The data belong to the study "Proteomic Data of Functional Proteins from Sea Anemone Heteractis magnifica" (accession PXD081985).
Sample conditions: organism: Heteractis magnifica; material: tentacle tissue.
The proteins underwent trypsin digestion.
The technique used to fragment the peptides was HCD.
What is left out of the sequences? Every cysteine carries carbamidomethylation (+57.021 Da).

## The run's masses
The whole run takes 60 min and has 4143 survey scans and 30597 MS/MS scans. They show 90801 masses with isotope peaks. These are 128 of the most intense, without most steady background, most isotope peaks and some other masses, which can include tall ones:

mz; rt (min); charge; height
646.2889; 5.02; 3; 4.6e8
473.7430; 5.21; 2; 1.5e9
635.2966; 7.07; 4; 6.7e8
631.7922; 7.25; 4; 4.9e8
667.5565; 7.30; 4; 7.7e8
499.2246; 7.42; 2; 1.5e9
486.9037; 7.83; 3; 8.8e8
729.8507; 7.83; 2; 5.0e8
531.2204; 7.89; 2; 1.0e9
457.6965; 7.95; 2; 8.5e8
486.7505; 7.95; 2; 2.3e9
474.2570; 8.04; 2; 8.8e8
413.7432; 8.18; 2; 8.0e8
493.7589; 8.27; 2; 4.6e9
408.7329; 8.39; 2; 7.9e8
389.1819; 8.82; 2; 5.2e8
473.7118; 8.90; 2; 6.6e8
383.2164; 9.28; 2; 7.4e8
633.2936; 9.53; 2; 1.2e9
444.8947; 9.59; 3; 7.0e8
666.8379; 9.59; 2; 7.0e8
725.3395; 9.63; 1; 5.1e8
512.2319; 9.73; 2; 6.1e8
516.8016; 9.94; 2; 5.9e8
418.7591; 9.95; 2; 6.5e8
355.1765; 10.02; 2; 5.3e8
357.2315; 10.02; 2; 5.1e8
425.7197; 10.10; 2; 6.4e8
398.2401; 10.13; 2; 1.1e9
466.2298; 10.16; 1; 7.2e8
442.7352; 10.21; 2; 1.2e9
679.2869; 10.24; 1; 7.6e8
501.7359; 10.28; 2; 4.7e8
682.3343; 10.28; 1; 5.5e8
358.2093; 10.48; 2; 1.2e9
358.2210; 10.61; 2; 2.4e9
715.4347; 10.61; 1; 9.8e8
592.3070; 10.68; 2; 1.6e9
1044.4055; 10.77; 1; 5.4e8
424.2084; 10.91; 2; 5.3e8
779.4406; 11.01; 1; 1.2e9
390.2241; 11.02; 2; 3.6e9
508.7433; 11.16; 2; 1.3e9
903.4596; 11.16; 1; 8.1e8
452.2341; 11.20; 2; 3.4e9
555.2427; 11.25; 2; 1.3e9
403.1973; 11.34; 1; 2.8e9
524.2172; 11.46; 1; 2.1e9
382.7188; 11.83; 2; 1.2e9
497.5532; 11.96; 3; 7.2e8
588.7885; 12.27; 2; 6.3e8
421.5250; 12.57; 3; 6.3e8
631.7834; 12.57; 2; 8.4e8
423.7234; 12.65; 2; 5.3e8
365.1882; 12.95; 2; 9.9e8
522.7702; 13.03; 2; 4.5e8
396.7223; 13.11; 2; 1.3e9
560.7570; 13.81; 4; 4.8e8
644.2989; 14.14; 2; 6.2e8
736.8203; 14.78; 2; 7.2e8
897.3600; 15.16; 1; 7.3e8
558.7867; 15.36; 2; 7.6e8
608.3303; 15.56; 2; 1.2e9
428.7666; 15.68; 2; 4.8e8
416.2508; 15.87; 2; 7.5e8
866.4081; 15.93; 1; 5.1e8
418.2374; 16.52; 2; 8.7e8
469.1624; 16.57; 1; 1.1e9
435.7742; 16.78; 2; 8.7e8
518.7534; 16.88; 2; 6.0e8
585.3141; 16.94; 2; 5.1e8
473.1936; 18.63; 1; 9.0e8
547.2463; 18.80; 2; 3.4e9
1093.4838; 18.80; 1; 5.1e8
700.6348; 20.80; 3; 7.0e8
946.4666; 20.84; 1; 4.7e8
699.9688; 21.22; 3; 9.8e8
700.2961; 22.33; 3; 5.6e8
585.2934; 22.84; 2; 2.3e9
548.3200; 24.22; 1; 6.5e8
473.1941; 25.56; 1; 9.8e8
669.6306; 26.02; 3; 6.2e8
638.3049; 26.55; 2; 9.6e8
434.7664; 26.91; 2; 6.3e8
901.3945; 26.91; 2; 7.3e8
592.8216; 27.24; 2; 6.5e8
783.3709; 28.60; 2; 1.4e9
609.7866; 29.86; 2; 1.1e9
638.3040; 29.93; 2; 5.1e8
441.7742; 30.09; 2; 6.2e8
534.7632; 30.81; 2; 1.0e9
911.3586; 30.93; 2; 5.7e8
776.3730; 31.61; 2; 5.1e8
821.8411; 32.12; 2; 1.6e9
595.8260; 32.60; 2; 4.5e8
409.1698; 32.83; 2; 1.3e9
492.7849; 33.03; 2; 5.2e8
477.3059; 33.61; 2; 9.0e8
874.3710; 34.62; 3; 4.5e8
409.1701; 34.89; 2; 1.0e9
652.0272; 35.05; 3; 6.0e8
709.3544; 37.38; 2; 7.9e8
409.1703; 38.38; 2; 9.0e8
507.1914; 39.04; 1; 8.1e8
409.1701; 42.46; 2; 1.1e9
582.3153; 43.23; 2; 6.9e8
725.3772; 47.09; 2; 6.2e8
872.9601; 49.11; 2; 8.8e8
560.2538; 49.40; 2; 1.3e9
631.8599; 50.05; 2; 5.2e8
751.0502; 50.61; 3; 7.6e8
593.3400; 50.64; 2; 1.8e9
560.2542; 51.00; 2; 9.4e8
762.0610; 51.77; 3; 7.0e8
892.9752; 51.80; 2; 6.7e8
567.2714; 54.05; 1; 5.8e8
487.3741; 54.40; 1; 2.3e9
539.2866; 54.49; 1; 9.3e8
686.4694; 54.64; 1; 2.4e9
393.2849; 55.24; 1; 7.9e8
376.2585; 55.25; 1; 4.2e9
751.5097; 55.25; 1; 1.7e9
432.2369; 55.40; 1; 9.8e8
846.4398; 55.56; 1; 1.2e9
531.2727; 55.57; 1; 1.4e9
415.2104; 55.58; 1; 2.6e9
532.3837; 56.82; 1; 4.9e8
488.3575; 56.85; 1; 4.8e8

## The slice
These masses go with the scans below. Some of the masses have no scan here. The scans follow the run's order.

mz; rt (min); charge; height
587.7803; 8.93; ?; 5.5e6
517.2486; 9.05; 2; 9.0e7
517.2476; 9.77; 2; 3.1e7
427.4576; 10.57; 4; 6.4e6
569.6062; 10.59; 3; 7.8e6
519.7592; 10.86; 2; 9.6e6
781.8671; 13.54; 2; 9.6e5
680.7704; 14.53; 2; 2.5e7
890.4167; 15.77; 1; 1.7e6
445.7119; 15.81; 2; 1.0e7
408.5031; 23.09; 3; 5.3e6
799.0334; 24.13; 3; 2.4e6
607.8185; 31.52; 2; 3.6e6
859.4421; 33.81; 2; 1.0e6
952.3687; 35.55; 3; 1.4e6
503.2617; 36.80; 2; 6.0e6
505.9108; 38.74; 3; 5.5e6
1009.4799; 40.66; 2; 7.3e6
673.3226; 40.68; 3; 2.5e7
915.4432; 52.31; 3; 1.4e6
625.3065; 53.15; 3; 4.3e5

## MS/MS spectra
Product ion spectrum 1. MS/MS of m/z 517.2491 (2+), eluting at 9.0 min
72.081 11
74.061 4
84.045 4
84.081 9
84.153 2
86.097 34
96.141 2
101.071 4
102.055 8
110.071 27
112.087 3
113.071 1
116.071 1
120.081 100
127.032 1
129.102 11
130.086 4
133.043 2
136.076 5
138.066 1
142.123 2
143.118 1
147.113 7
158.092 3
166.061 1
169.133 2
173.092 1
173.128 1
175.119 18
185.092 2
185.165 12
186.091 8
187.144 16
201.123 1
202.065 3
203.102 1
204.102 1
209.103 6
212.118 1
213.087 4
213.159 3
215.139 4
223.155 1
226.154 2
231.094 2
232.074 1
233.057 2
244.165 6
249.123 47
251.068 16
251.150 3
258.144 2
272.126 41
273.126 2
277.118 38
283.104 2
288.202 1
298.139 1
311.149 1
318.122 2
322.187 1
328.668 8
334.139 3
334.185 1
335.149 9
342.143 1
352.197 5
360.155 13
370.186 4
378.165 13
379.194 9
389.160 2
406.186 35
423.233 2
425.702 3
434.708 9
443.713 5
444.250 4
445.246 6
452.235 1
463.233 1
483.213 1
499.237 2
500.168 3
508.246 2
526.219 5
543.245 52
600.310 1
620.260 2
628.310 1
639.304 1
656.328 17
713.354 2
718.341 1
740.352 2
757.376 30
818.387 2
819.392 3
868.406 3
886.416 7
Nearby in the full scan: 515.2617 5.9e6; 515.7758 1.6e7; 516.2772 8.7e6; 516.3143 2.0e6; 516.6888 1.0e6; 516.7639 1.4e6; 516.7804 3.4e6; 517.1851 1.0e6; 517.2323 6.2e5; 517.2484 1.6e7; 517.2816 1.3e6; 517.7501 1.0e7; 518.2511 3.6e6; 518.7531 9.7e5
Top hit: FETLHACR
Posterior probability: 99%
Annotated peaks: 175.119 (y1+) | 335.149 (y2+) | 406.186 (y3+) | 543.245 (y4+) | 272.126 (y4++) | 656.328 (y5+) | 328.668 (y5++) | 757.376 (y6+) | 379.194 (y6++) | 886.416 (y7+) | 443.713 (y7++) | 277.118 (b2+) | 378.165 (b3+) | 628.310 (b5+) | 158.092 (y1-NH3+) | 318.122 (y2-NH3+) | 389.160 (y3-NH3+) | 526.219 (y4-NH3+) | 639.304 (y5-NH3+) | 740.352 (y6-NH3+) | 370.186 (y6-H2O++) | 868.406 (y7-H2O+) | 434.708 (y7-H2O++) | 360.155 (b3-H2O+) | 249.123 (a2+) | 600.310 (a5+) | 508.246 (precursor-H2O++) | 187.144 (internal TL-CO) | 209.103 (internal HA) | 215.139 (internal TL) | 223.155 (internal LH-CO) | 232.074 (internal AC) | 251.150 (internal LH) | 322.187 (internal LHA) | 334.185 (internal TLH-H2O) | 352.197 (internal TLH) | 423.233 (internal TLHA) | 74.061 (Imm-T) | 84.045 (Imm-E-H2O) | 86.097 (Imm-L/I) | 102.055 (Imm-E) | 110.071 (Imm-H) | 112.087 (Imm-R-NH3) | 120.081 (Imm-F) | 133.043 (Imm-C(cam))

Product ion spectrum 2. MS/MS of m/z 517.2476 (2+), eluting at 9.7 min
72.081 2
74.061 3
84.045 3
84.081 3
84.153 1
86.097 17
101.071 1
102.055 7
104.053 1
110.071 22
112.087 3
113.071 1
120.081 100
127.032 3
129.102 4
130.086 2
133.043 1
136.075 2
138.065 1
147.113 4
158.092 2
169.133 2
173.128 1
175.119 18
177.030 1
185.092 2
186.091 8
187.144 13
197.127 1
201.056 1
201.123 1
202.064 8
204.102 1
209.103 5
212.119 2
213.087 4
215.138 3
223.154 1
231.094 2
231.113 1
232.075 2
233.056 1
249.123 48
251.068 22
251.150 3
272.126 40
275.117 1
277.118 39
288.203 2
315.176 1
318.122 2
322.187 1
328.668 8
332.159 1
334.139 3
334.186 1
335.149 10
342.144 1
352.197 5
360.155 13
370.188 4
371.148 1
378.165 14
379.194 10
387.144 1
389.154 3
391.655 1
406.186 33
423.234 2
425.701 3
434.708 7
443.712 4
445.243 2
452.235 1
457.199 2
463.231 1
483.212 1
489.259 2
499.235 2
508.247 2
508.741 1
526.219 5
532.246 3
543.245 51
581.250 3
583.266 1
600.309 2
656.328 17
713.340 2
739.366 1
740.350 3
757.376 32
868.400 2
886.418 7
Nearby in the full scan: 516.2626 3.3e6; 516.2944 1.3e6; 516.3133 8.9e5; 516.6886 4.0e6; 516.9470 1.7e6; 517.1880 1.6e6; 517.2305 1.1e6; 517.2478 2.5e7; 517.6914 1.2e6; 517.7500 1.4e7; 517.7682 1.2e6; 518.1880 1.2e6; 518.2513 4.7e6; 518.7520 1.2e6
Same precursor as scan 1. Shared peaks include scan 1's y4+, y4++, y5+, y5++, y6+, y6++, y7+ and y7++.
Top hit: FETLHACR
Posterior probability: 99%
Annotated peaks: 175.119 (y1+) | 335.149 (y2+) | 406.186 (y3+) | 543.245 (y4+) | 272.126 (y4++) | 656.328 (y5+) | 328.668 (y5++) | 757.376 (y6+) | 379.194 (y6++) | 886.418 (y7+) | 443.712 (y7++) | 277.118 (b2+) | 378.165 (b3+) | 158.092 (y1-NH3+) | 318.122 (y2-NH3+) | 526.219 (y4-NH3+) | 739.366 (y6-H2O+) | 740.350 (y6-NH3+) | 370.188 (y6-H2O++) | 868.400 (y7-H2O+) | 434.708 (y7-H2O++) | 360.155 (b3-H2O+) | 249.123 (a2+) | 508.247 (precursor-H2O++) | 187.144 (internal TL-CO) | 197.127 (internal TL-H2O) | 209.103 (internal HA) | 215.138 (internal TL) | 223.154 (internal LH-CO) | 232.075 (internal AC) | 251.150 (internal LH) | 322.187 (internal LHA) | 334.186 (internal TLH-H2O) | 352.197 (internal TLH) | 423.234 (internal TLHA) | 74.061 (Imm-T) | 84.045 (Imm-E-H2O) | 86.097 (Imm-L/I) | 102.055 (Imm-E) | 110.071 (Imm-H) | 112.087 (Imm-R-NH3) | 120.081 (Imm-F) | 133.043 (Imm-C(cam))

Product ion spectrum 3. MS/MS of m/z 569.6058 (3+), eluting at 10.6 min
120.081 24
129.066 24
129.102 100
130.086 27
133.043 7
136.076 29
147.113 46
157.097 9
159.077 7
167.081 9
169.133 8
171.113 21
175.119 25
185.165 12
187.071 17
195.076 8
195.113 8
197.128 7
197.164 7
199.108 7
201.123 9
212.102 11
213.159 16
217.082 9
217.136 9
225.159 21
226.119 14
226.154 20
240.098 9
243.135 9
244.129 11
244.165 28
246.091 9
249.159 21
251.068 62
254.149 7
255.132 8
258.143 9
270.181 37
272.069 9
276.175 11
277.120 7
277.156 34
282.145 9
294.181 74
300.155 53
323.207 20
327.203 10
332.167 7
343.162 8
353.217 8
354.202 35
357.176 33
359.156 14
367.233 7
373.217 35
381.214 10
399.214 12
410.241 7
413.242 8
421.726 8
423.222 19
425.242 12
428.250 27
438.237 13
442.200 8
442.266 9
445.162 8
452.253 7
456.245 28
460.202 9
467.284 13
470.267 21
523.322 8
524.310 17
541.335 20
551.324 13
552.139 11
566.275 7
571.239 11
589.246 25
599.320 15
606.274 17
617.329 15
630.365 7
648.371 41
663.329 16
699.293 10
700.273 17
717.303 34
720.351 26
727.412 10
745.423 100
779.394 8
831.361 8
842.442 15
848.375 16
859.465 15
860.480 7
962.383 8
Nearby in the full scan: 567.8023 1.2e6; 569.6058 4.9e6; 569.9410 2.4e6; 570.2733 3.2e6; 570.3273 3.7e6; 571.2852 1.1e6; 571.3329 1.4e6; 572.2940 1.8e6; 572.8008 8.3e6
Top hit: KDDTEQMNPPKFEK
Posterior probability: 99%
Annotated peaks: 147.113 (y1+) | 423.222 (y3+) | 551.324 (y4+) | 648.371 (y5+) | 745.423 (y6+) | 373.217 (y6++) | 859.465 (y7+) | 244.129 (b2+) | 359.156 (b3+) | 460.202 (b4+) | 589.246 (b5+) | 717.303 (b6+) | 962.383 (b8+) | 129.102 (y1-H2O+) | 130.086 (y1-NH3+) | 258.143 (y2-H2O+) | 630.365 (y5-H2O+) | 727.412 (y6-H2O+) | 842.442 (y7-NH3+) | 421.726 (y7-NH3++) | 226.119 (b2-H2O+) | 571.239 (b5-H2O+) | 699.293 (b6-H2O+) | 700.273 (b6-NH3+) | 323.207 (internal PPK) | 599.320 (internal PPKFE) | 120.081 (Imm-F)

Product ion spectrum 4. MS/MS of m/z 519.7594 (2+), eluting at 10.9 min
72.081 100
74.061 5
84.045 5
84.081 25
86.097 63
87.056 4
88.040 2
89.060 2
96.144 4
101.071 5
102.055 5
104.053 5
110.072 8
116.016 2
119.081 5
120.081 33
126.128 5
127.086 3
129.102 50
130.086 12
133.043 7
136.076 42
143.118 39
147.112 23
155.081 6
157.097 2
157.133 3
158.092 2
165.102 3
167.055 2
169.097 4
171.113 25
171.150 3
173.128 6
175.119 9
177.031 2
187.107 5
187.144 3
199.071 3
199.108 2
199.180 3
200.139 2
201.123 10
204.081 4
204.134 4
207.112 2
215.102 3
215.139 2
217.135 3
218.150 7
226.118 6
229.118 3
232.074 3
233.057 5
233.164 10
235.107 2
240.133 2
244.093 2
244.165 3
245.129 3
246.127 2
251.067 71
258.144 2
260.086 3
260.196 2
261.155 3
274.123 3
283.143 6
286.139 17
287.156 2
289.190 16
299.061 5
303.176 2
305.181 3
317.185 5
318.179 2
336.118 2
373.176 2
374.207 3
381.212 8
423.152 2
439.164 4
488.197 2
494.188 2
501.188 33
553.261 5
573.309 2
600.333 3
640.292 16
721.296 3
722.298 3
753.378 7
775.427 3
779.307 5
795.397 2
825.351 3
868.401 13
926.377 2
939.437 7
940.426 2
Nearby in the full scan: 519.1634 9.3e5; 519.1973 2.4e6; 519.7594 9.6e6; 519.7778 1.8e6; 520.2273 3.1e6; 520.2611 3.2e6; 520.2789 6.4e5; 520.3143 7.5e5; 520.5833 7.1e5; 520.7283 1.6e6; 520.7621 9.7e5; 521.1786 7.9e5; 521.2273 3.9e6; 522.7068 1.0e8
Top hit: VADLSGDYAK
Posterior probability: 99%
Annotated peaks: 147.112 (y1+) | 218.150 (y2+) | 381.212 (y3+) | 553.261 (y5+) | 640.292 (y6+) | 753.378 (y7+) | 868.401 (y8+) | 939.437 (y9+) | 171.113 (b2+) | 286.139 (b3+) | 129.102 (y1-H2O+) | 130.086 (y1-NH3+) | 200.139 (y2-H2O+) | 201.123 (y2-NH3+) | 143.118 (a2+) | 258.144 (a3+) | 207.112 (internal YA-CO) | 229.118 (internal DL) | 235.107 (internal YA) | 260.086 (internal SGD) | 336.118 (internal GDY) | 423.152 (internal SGDY) | 72.081 (Imm-V) | 84.081 (Imm-K-NH3) | 86.097 (Imm-L/I) | 88.040 (Imm-D) | 136.076 (Imm-Y)

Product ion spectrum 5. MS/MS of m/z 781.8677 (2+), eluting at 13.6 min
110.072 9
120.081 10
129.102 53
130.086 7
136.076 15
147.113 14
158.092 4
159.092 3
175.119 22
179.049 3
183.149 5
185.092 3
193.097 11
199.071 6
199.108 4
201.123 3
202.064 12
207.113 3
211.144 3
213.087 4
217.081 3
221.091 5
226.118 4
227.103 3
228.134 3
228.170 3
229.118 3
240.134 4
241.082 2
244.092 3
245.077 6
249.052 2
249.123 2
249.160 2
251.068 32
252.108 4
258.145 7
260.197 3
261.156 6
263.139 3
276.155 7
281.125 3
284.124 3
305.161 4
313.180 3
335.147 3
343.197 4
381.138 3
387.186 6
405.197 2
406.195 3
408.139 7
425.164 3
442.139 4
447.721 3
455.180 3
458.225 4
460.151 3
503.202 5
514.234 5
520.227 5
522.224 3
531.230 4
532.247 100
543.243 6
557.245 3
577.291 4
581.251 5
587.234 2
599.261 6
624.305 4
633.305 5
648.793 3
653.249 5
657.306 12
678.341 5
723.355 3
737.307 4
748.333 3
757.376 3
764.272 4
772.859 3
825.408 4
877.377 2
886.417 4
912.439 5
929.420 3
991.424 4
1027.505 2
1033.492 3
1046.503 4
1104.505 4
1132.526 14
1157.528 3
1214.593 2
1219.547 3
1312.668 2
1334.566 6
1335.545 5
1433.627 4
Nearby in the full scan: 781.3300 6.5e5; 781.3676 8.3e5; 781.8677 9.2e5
Top hit: KVDDLNEDLDEEK as its M+1 isotope
Posterior probability: 99%
Annotated peaks: 147.113 (y1+) | 276.155 (y2+) | 405.197 (y3+) | 520.227 (y4+) | 633.305 (y5+) | 748.333 (y6+) | 877.377 (y7+) | 991.424 (y8+) | 1104.505 (y9+) | 1334.566 (y11+) | 1433.627 (y12+) | 228.170 (b2+) | 343.197 (b3+) | 458.225 (b4+) | 929.420 (b8+) | 1157.528 (b10+) | 129.102 (y1-H2O+) | 130.086 (y1-NH3+) | 258.145 (y2-H2O+) | 387.186 (y3-H2O+) | 503.202 (y4-NH3+) | 211.144 (b2-NH3+) | 772.859 (precursor-NH3++)

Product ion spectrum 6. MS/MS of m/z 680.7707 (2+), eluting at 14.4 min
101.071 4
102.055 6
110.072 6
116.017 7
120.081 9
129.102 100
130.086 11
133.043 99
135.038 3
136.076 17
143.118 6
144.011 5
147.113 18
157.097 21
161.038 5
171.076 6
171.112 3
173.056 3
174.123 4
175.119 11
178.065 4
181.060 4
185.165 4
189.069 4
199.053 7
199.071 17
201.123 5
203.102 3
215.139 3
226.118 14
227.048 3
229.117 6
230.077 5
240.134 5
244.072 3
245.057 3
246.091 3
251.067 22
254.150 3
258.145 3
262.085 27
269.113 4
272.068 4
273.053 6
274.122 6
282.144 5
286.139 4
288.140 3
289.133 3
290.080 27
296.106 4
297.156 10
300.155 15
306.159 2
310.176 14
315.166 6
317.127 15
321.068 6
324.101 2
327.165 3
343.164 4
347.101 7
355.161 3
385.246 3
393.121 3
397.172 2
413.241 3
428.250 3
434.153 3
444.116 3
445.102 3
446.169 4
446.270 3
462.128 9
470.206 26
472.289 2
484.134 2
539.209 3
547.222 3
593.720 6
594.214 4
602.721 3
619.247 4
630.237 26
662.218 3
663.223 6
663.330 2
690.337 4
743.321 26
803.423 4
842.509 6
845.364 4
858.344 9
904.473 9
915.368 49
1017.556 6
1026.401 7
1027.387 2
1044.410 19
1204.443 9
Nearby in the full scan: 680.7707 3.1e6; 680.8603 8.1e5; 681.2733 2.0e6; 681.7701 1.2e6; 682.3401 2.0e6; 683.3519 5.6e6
Top hit: GVCEGDLCCYK
Posterior probability: 99%
Annotated peaks: 147.113 (y1+) | 310.176 (y2+) | 470.206 (y3+) | 630.237 (y4+) | 743.321 (y5+) | 858.344 (y6+) | 915.368 (y7+) | 1044.410 (y8+) | 1204.443 (y9+) | 602.721 (y9++) | 157.097 (b2+) | 317.127 (b3+) | 446.169 (b4+) | 130.086 (y1-NH3+) | 1026.401 (y8-H2O+) | 1027.387 (y8-NH3+) | 593.720 (y9-H2O++) | 594.214 (y9-NH3++) | 129.102 (a2+) | 289.133 (a3+) | 173.056 (internal GD) | 201.123 (internal DL-CO) | 229.117 (internal DL) | 262.085 (internal CE-CO) | 272.068 (internal CE-H2O) | 274.122 (internal LC) | 286.139 (internal GDL) | 290.080 (internal CE) | 296.106 (internal CY-CO) | 321.068 (internal CC) | 324.101 (internal CY) | 347.101 (internal CEG) | 434.153 (internal LCC) | 462.128 (internal CEGD) | 484.134 (internal CCY) | 102.055 (Imm-E) | 133.043 (Imm-C(cam)) | 136.076 (Imm-Y)

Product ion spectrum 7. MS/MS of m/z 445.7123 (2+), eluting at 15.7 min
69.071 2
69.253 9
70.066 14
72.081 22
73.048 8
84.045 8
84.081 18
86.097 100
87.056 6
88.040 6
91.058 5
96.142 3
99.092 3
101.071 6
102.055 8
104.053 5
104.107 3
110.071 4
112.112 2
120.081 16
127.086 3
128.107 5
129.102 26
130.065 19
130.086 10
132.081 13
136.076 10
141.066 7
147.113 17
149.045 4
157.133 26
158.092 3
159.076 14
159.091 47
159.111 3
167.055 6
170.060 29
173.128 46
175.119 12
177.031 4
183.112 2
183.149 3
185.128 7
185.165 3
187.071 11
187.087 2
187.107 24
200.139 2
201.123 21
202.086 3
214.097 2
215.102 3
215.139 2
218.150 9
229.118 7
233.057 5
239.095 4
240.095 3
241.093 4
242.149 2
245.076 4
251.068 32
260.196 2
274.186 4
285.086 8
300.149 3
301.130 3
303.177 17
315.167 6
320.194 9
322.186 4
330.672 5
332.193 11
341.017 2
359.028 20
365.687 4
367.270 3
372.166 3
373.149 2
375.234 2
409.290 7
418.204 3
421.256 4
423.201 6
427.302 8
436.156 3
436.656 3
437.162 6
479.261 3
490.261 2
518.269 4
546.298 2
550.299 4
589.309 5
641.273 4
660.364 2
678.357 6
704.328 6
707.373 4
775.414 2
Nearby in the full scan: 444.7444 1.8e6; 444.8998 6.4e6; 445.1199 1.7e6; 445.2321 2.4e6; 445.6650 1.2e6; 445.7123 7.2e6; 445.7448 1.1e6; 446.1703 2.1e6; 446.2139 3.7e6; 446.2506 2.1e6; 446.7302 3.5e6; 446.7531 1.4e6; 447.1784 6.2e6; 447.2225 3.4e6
Top hit: WDAWNAK
Posterior probability: 99%
Annotated peaks: 147.113 (y1+) | 218.150 (y2+) | 332.193 (y3+) | 518.269 (y4+) | 589.309 (y5+) | 704.328 (y6+) | 373.149 (b3+) | 129.102 (y1-H2O+) | 130.086 (y1-NH3+) | 200.139 (y2-H2O+) | 201.123 (y2-NH3+) | 315.167 (y3-NH3+) | 84.081 (Imm-K-NH3) | 87.056 (Imm-N) | 88.040 (Imm-D) | 159.091 (Imm-W)

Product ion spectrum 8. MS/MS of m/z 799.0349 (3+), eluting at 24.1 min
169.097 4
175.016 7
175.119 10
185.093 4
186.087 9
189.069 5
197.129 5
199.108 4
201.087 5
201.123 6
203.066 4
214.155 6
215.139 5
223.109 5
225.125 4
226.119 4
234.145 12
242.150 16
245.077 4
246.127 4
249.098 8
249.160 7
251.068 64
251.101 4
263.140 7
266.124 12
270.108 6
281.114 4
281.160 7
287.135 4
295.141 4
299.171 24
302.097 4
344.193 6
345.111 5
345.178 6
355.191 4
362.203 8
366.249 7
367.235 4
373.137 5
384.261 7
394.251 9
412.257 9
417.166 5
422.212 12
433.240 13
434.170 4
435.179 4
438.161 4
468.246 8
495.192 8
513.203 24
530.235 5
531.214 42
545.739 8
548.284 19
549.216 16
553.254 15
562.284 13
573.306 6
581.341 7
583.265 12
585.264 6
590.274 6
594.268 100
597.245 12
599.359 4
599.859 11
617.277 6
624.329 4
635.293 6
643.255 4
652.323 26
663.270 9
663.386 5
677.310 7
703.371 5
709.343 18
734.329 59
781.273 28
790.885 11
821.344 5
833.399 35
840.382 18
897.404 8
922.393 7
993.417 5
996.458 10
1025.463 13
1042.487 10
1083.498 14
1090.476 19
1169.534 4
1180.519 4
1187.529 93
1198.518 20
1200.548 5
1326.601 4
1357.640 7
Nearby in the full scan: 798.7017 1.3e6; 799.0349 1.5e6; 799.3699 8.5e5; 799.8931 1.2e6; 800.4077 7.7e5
Top hit: unassigned

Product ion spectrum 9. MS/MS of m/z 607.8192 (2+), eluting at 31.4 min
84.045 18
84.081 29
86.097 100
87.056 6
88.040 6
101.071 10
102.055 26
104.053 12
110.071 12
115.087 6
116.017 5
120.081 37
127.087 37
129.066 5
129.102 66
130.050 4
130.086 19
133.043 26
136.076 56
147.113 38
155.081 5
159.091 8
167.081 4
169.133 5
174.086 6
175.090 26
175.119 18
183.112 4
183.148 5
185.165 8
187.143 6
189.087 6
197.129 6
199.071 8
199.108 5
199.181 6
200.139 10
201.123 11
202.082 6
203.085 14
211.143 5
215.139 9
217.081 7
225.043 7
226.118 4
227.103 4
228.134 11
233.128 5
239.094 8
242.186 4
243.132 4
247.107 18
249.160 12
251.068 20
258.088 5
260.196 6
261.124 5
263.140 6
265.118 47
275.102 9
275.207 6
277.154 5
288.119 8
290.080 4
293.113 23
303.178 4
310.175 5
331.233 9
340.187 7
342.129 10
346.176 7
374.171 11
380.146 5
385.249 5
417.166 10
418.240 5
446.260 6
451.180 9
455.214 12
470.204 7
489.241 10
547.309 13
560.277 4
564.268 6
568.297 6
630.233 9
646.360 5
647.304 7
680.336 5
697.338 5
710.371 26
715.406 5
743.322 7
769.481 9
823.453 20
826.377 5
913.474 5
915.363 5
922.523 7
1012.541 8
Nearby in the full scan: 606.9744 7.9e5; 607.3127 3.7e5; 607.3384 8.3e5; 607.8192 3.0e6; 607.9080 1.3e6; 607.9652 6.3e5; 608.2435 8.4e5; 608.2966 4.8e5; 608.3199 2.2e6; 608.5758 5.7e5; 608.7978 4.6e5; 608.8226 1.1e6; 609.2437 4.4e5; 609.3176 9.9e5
Top hit: EYVLYTDAIK
Posterior probability: 99%
Annotated peaks: 147.113 (y1+) | 260.196 (y2+) | 331.233 (y3+) | 446.260 (y4+) | 547.309 (y5+) | 710.371 (y6+) | 823.453 (y7+) | 922.523 (y8+) | 293.113 (b2+) | 129.102 (y1-H2O+) | 130.086 (y1-NH3+) | 242.186 (y2-H2O+) | 275.102 (b2-H2O+) | 374.171 (b3-H2O+) | 102.055 (a1+) | 265.118 (a2+) | 288.119 (internal TDA) | 380.146 (internal YTD) | 451.180 (internal YTDA) | 84.045 (Imm-E-H2O) | 84.081 (Imm-K-NH3) | 86.097 (Imm-L/I) | 88.040 (Imm-D) | 136.076 (Imm-Y)

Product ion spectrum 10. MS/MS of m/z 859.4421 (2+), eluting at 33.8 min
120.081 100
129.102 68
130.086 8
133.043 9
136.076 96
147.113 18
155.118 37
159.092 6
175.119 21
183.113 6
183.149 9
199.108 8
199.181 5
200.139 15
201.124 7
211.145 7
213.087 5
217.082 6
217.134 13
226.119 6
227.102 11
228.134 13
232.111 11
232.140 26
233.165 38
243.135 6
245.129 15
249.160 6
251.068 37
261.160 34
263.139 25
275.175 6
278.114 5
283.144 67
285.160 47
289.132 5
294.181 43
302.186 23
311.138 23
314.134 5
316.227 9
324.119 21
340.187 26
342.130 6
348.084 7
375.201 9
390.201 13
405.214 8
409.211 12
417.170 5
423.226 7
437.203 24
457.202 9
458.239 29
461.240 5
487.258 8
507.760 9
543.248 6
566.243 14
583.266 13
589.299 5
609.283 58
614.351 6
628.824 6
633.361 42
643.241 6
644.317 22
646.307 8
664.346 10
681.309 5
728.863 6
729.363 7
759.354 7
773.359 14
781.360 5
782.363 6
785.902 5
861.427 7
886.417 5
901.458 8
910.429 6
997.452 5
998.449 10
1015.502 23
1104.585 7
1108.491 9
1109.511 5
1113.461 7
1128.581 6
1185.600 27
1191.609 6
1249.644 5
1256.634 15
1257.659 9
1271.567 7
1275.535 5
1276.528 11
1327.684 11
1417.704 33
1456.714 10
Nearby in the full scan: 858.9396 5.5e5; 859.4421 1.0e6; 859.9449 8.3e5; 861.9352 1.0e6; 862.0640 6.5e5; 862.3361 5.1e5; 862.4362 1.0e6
Top hit: FLEAAGINKEWPEGR as its M+1 isotope
Posterior probability: 99%
Annotated peaks: 175.119 (y1+) | 232.140 (y2+) | 458.239 (y4+) | 644.317 (y5+) | 773.359 (y6+) | 901.458 (y7+) | 1015.502 (y8+) | 1128.581 (y9+) | 1185.600 (y10+) | 1256.634 (y11+) | 628.824 (y11++) | 1327.684 (y12+) | 664.346 (y12++) | 1456.714 (y13+) | 728.863 (y13++) | 261.160 (b2+) | 390.201 (b3+) | 461.240 (b4+) | 589.299 (b6+) | 233.165 (a2+) | 120.081 (Imm-F) | 159.092 (Imm-W) | 729.363 (y13++ M+1)

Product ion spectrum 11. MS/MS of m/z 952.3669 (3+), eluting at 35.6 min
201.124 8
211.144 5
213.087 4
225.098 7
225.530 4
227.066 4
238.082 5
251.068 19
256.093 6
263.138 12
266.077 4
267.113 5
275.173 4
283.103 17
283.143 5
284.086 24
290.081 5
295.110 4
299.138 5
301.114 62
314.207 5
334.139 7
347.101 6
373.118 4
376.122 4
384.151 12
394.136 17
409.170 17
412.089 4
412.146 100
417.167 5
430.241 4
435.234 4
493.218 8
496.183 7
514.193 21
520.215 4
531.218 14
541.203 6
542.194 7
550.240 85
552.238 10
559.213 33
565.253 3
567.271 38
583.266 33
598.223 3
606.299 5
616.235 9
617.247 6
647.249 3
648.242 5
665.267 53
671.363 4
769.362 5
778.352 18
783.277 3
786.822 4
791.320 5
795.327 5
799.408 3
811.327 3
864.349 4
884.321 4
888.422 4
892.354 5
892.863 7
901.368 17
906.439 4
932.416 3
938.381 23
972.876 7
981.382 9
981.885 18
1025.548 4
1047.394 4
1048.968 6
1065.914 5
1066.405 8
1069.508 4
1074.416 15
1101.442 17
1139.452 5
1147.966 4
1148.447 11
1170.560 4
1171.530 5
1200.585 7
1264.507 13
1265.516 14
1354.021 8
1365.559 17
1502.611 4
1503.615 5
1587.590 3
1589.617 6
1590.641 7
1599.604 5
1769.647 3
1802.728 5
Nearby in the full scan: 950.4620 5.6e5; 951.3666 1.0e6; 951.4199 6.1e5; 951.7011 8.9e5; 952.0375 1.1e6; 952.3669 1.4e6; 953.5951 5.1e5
Top hit: unknown

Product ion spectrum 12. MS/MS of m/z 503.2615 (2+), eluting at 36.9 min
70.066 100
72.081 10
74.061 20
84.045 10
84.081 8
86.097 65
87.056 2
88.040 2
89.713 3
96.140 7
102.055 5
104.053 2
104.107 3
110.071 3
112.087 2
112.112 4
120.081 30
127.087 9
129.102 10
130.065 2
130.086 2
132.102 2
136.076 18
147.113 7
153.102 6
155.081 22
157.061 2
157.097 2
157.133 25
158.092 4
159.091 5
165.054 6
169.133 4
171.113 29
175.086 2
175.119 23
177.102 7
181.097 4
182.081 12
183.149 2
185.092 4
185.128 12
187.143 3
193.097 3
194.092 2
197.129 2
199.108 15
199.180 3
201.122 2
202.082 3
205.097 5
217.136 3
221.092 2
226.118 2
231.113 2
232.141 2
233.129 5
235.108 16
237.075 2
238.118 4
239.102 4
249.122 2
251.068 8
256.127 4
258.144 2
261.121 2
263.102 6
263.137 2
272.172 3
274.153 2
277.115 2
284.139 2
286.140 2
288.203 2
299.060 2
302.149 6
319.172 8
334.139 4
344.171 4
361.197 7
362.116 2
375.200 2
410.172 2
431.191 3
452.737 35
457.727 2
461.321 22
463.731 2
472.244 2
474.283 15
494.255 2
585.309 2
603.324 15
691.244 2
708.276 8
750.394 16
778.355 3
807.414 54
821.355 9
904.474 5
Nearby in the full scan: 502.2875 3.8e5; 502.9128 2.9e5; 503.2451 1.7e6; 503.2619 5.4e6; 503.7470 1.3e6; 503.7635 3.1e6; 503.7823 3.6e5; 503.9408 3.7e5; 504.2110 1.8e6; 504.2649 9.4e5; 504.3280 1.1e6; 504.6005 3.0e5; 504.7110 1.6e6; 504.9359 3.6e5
Top hit: TPGFEIWR
Posterior probability: 99%
Annotated peaks: 175.119 (y1+) | 361.197 (y2+) | 474.283 (y3+) | 603.324 (y4+) | 750.394 (y5+) | 807.414 (y6+) | 904.474 (y7+) | 452.737 (y7++) | 199.108 (b2+) | 256.127 (b3+) | 158.092 (y1-NH3+) | 344.171 (y2-NH3+) | 585.309 (y4-H2O+) | 181.097 (b2-H2O+) | 238.118 (b3-H2O+) | 74.061 (a1+) | 171.113 (a2+) | 494.255 (precursor-H2O++) | 127.087 (internal PG-CO) | 155.081 (internal PG) | 177.102 (internal GF-CO) | 205.097 (internal GF) | 249.122 (internal FE-CO) | 277.115 (internal FE) | 302.149 (internal PGF) | 334.139 (internal GFE) | 431.191 (internal PGFE) | 70.066 (Imm-P) | 84.045 (Imm-E-H2O) | 86.097 (Imm-L/I) | 102.055 (Imm-E) | 112.087 (Imm-R-NH3) | 120.081 (Imm-F) | 159.091 (Imm-W)

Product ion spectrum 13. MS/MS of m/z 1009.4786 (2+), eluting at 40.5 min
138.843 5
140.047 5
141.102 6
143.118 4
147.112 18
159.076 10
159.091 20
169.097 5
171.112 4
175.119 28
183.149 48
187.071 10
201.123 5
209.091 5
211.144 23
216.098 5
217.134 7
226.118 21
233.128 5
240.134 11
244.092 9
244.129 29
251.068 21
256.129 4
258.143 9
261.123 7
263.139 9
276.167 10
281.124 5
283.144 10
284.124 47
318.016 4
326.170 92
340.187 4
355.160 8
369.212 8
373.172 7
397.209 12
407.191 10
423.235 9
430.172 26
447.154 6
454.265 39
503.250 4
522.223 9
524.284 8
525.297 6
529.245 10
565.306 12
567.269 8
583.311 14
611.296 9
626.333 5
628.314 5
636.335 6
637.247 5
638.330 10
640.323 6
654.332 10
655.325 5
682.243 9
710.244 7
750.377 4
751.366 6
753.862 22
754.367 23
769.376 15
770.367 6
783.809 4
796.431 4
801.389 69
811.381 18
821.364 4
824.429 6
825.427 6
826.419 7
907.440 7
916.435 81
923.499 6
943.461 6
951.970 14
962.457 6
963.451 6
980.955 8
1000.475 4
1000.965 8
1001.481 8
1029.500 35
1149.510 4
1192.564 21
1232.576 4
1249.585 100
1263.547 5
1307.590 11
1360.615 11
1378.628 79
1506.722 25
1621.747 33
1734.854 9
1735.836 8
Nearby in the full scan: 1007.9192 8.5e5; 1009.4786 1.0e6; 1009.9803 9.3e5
Top hit: DAPIDKEGYLDYNTFTR
Posterior probability: 99%
Annotated peaks: 175.119 (y1+) | 276.167 (y2+) | 423.235 (y3+) | 524.284 (y4+) | 638.330 (y5+) | 801.389 (y6+) | 1029.500 (y8+) | 1192.564 (y9+) | 1249.585 (y10+) | 1378.628 (y11+) | 1506.722 (y12+) | 753.862 (y12++) | 1621.747 (y13+) | 811.381 (y13++) | 951.970 (y16++) | 187.071 (b2+) | 284.124 (b3+) | 397.209 (b4+) | 769.376 (b7+) | 1360.615 (y11-H2O+) | 907.440 (y15-H2O++) | 943.461 (y16-NH3++) | 751.366 (b7-H2O+) | 159.076 (a2+) | 256.129 (a3+) | 369.212 (a4+) | 1000.475 (precursor-H2O++) | 1000.965 (precursor-NH3++) | 141.102 (internal AP-CO) | 169.097 (internal AP) | 183.149 (internal PI-CO) | 211.144 (internal PI) | 216.098 (internal NT) | 240.134 (internal KE-H2O) | 244.129 (internal DK) | 258.143 (internal KE) | 326.170 (internal PID) | 355.160 (internal DKE-H2O) | 373.172 (internal DKE) | 454.265 (internal PIDK) | 583.311 (internal PIDKE) | 754.367 (y12++ M+1)

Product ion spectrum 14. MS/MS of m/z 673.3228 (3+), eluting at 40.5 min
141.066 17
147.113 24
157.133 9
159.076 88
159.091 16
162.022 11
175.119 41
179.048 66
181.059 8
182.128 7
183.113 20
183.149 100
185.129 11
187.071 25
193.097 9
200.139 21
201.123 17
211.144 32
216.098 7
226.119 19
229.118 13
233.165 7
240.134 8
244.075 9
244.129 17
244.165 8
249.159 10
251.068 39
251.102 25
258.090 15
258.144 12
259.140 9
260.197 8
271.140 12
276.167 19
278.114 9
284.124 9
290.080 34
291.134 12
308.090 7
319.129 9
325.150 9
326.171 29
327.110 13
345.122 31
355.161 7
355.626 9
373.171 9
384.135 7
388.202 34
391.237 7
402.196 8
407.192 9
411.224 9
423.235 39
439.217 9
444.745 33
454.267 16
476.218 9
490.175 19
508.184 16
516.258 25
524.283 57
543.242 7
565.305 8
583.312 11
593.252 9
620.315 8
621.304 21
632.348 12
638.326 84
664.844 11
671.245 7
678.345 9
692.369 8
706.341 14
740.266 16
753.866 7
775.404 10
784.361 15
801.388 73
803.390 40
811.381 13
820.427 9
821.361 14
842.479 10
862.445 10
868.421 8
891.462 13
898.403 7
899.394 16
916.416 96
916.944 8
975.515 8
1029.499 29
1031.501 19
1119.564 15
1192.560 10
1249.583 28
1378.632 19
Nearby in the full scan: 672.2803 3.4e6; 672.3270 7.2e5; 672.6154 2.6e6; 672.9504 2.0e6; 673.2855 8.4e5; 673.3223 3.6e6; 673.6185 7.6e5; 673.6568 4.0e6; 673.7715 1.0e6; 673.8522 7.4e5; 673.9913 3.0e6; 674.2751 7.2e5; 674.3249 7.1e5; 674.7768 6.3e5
The same neutral mass as scan 13, at another charge and at about the same time. Shared peaks include that scan's y5+, y6+, y8+, y9+, y10+, y11+, y12++ and y13++.
Top hit: DAPIDKEGYLDYNTFTR
Posterior probability: 99%
Annotated peaks: 175.119 (y1+) | 276.167 (y2+) | 423.235 (y3+) | 524.283 (y4+) | 638.326 (y5+) | 801.388 (y6+) | 916.416 (y7+) | 1029.499 (y8+) | 1192.560 (y9+) | 1249.583 (y10+) | 1378.632 (y11+) | 753.866 (y12++) | 811.381 (y13++) | 187.071 (b2+) | 284.124 (b3+) | 259.140 (y2-NH3+) | 620.315 (y5-H2O+) | 621.304 (y5-NH3+) | 784.361 (y6-NH3+) | 898.403 (y7-H2O+) | 899.394 (y7-NH3+) | 159.076 (a2+) | 326.171 (internal PID) | 355.161 (internal DKE-H2O) | 373.171 (internal DKE) | 454.267 (internal PIDK) | 583.312 (internal PIDKE)

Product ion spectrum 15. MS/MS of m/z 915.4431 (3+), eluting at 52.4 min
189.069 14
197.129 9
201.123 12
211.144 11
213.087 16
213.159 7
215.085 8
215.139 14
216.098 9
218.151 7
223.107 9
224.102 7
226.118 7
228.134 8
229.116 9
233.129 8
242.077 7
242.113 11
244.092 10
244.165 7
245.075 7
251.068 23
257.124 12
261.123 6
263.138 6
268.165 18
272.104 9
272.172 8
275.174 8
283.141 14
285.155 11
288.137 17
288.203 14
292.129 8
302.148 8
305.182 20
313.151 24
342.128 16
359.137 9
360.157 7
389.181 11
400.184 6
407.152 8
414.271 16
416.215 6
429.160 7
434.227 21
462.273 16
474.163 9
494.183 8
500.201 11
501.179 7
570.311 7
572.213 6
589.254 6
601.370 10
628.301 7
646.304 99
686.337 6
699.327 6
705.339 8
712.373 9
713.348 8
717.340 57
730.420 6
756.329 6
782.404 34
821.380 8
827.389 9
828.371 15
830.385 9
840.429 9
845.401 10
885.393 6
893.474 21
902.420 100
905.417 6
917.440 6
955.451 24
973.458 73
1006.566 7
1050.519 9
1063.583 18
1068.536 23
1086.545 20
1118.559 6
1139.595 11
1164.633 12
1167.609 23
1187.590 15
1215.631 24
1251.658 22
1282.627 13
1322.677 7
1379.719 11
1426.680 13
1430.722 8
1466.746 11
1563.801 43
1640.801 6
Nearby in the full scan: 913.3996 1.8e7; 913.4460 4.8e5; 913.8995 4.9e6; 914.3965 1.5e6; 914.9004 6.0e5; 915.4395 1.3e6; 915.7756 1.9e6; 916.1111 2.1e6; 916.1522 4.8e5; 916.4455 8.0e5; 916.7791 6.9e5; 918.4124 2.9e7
Top hit: none found

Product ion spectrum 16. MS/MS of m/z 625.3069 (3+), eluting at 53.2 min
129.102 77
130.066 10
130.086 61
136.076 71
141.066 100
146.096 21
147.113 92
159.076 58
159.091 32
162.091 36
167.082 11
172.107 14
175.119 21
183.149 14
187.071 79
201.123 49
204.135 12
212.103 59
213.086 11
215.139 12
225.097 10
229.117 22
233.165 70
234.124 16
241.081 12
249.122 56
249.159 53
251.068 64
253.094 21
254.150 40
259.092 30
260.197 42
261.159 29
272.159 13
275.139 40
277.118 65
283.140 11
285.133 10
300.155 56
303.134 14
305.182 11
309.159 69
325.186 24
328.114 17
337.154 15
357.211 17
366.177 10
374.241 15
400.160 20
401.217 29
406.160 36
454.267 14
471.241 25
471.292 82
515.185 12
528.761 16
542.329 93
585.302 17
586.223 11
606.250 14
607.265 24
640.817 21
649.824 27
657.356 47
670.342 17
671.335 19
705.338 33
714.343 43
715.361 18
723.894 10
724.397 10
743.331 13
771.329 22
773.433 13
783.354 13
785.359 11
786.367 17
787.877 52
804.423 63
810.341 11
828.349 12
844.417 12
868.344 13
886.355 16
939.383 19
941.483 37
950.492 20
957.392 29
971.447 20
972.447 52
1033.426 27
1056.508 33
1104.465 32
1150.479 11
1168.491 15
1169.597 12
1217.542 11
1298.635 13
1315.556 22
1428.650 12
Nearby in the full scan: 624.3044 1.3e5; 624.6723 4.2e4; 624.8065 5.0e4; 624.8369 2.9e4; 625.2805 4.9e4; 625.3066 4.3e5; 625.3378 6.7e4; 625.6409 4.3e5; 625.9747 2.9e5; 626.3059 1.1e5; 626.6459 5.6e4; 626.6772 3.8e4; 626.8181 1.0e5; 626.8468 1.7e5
Top hit: ADLFEELDHFDAPNIK
Posterior probability: 99%
Annotated peaks: 147.113 (y1+) | 260.197 (y2+) | 374.241 (y3+) | 471.292 (y4+) | 542.329 (y5+) | 657.356 (y6+) | 804.423 (y7+) | 941.483 (y8+) | 471.241 (y8++) | 1056.508 (y9+) | 528.761 (y9++) | 1169.597 (y10+) | 585.302 (y10++) | 1298.635 (y11+) | 649.824 (y11++) | 714.343 (y12++) | 787.877 (y13++) | 844.417 (y14++) | 187.071 (b2+) | 300.155 (b3+) | 1217.542 (b10+) | 129.102 (y1-H2O+) | 130.086 (y1-NH3+) | 357.211 (y3-NH3+) | 454.267 (y4-NH3+) | 640.817 (y11-H2O++) | 705.338 (y12-H2O++) | 159.076 (a2+) | 272.159 (a3+) | 283.140 (internal APN) | 325.186 (internal PNI) | 366.177 (internal LDH) | 400.160 (internal DHF) | 406.160 (internal FEE) | 515.185 (internal DHFD)

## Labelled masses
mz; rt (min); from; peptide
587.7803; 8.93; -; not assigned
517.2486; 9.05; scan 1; FETLHACR
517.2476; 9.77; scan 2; FETLHACR
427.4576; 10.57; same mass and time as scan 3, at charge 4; KDDTEQMNPPKFEK
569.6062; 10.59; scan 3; KDDTEQMNPPKFEK
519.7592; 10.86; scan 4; VADLSGDYAK
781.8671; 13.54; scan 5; KVDDLNEDLDEEK as its M+1 isotope
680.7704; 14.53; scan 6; GVCEGDLCCYK
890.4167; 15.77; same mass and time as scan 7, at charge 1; WDAWNAK
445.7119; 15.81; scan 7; WDAWNAK
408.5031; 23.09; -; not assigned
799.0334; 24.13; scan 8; not assigned
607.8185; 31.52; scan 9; EYVLYTDAIK
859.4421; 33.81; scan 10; FLEAAGINKEWPEGR as its M+1 isotope
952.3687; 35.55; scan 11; not assigned
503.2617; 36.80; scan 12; TPGFEIWR
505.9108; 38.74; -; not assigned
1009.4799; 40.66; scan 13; DAPIDKEGYLDYNTFTR
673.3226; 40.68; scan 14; DAPIDKEGYLDYNTFTR
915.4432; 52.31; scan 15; not assigned
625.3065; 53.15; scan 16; ADLFEELDHFDAPNIK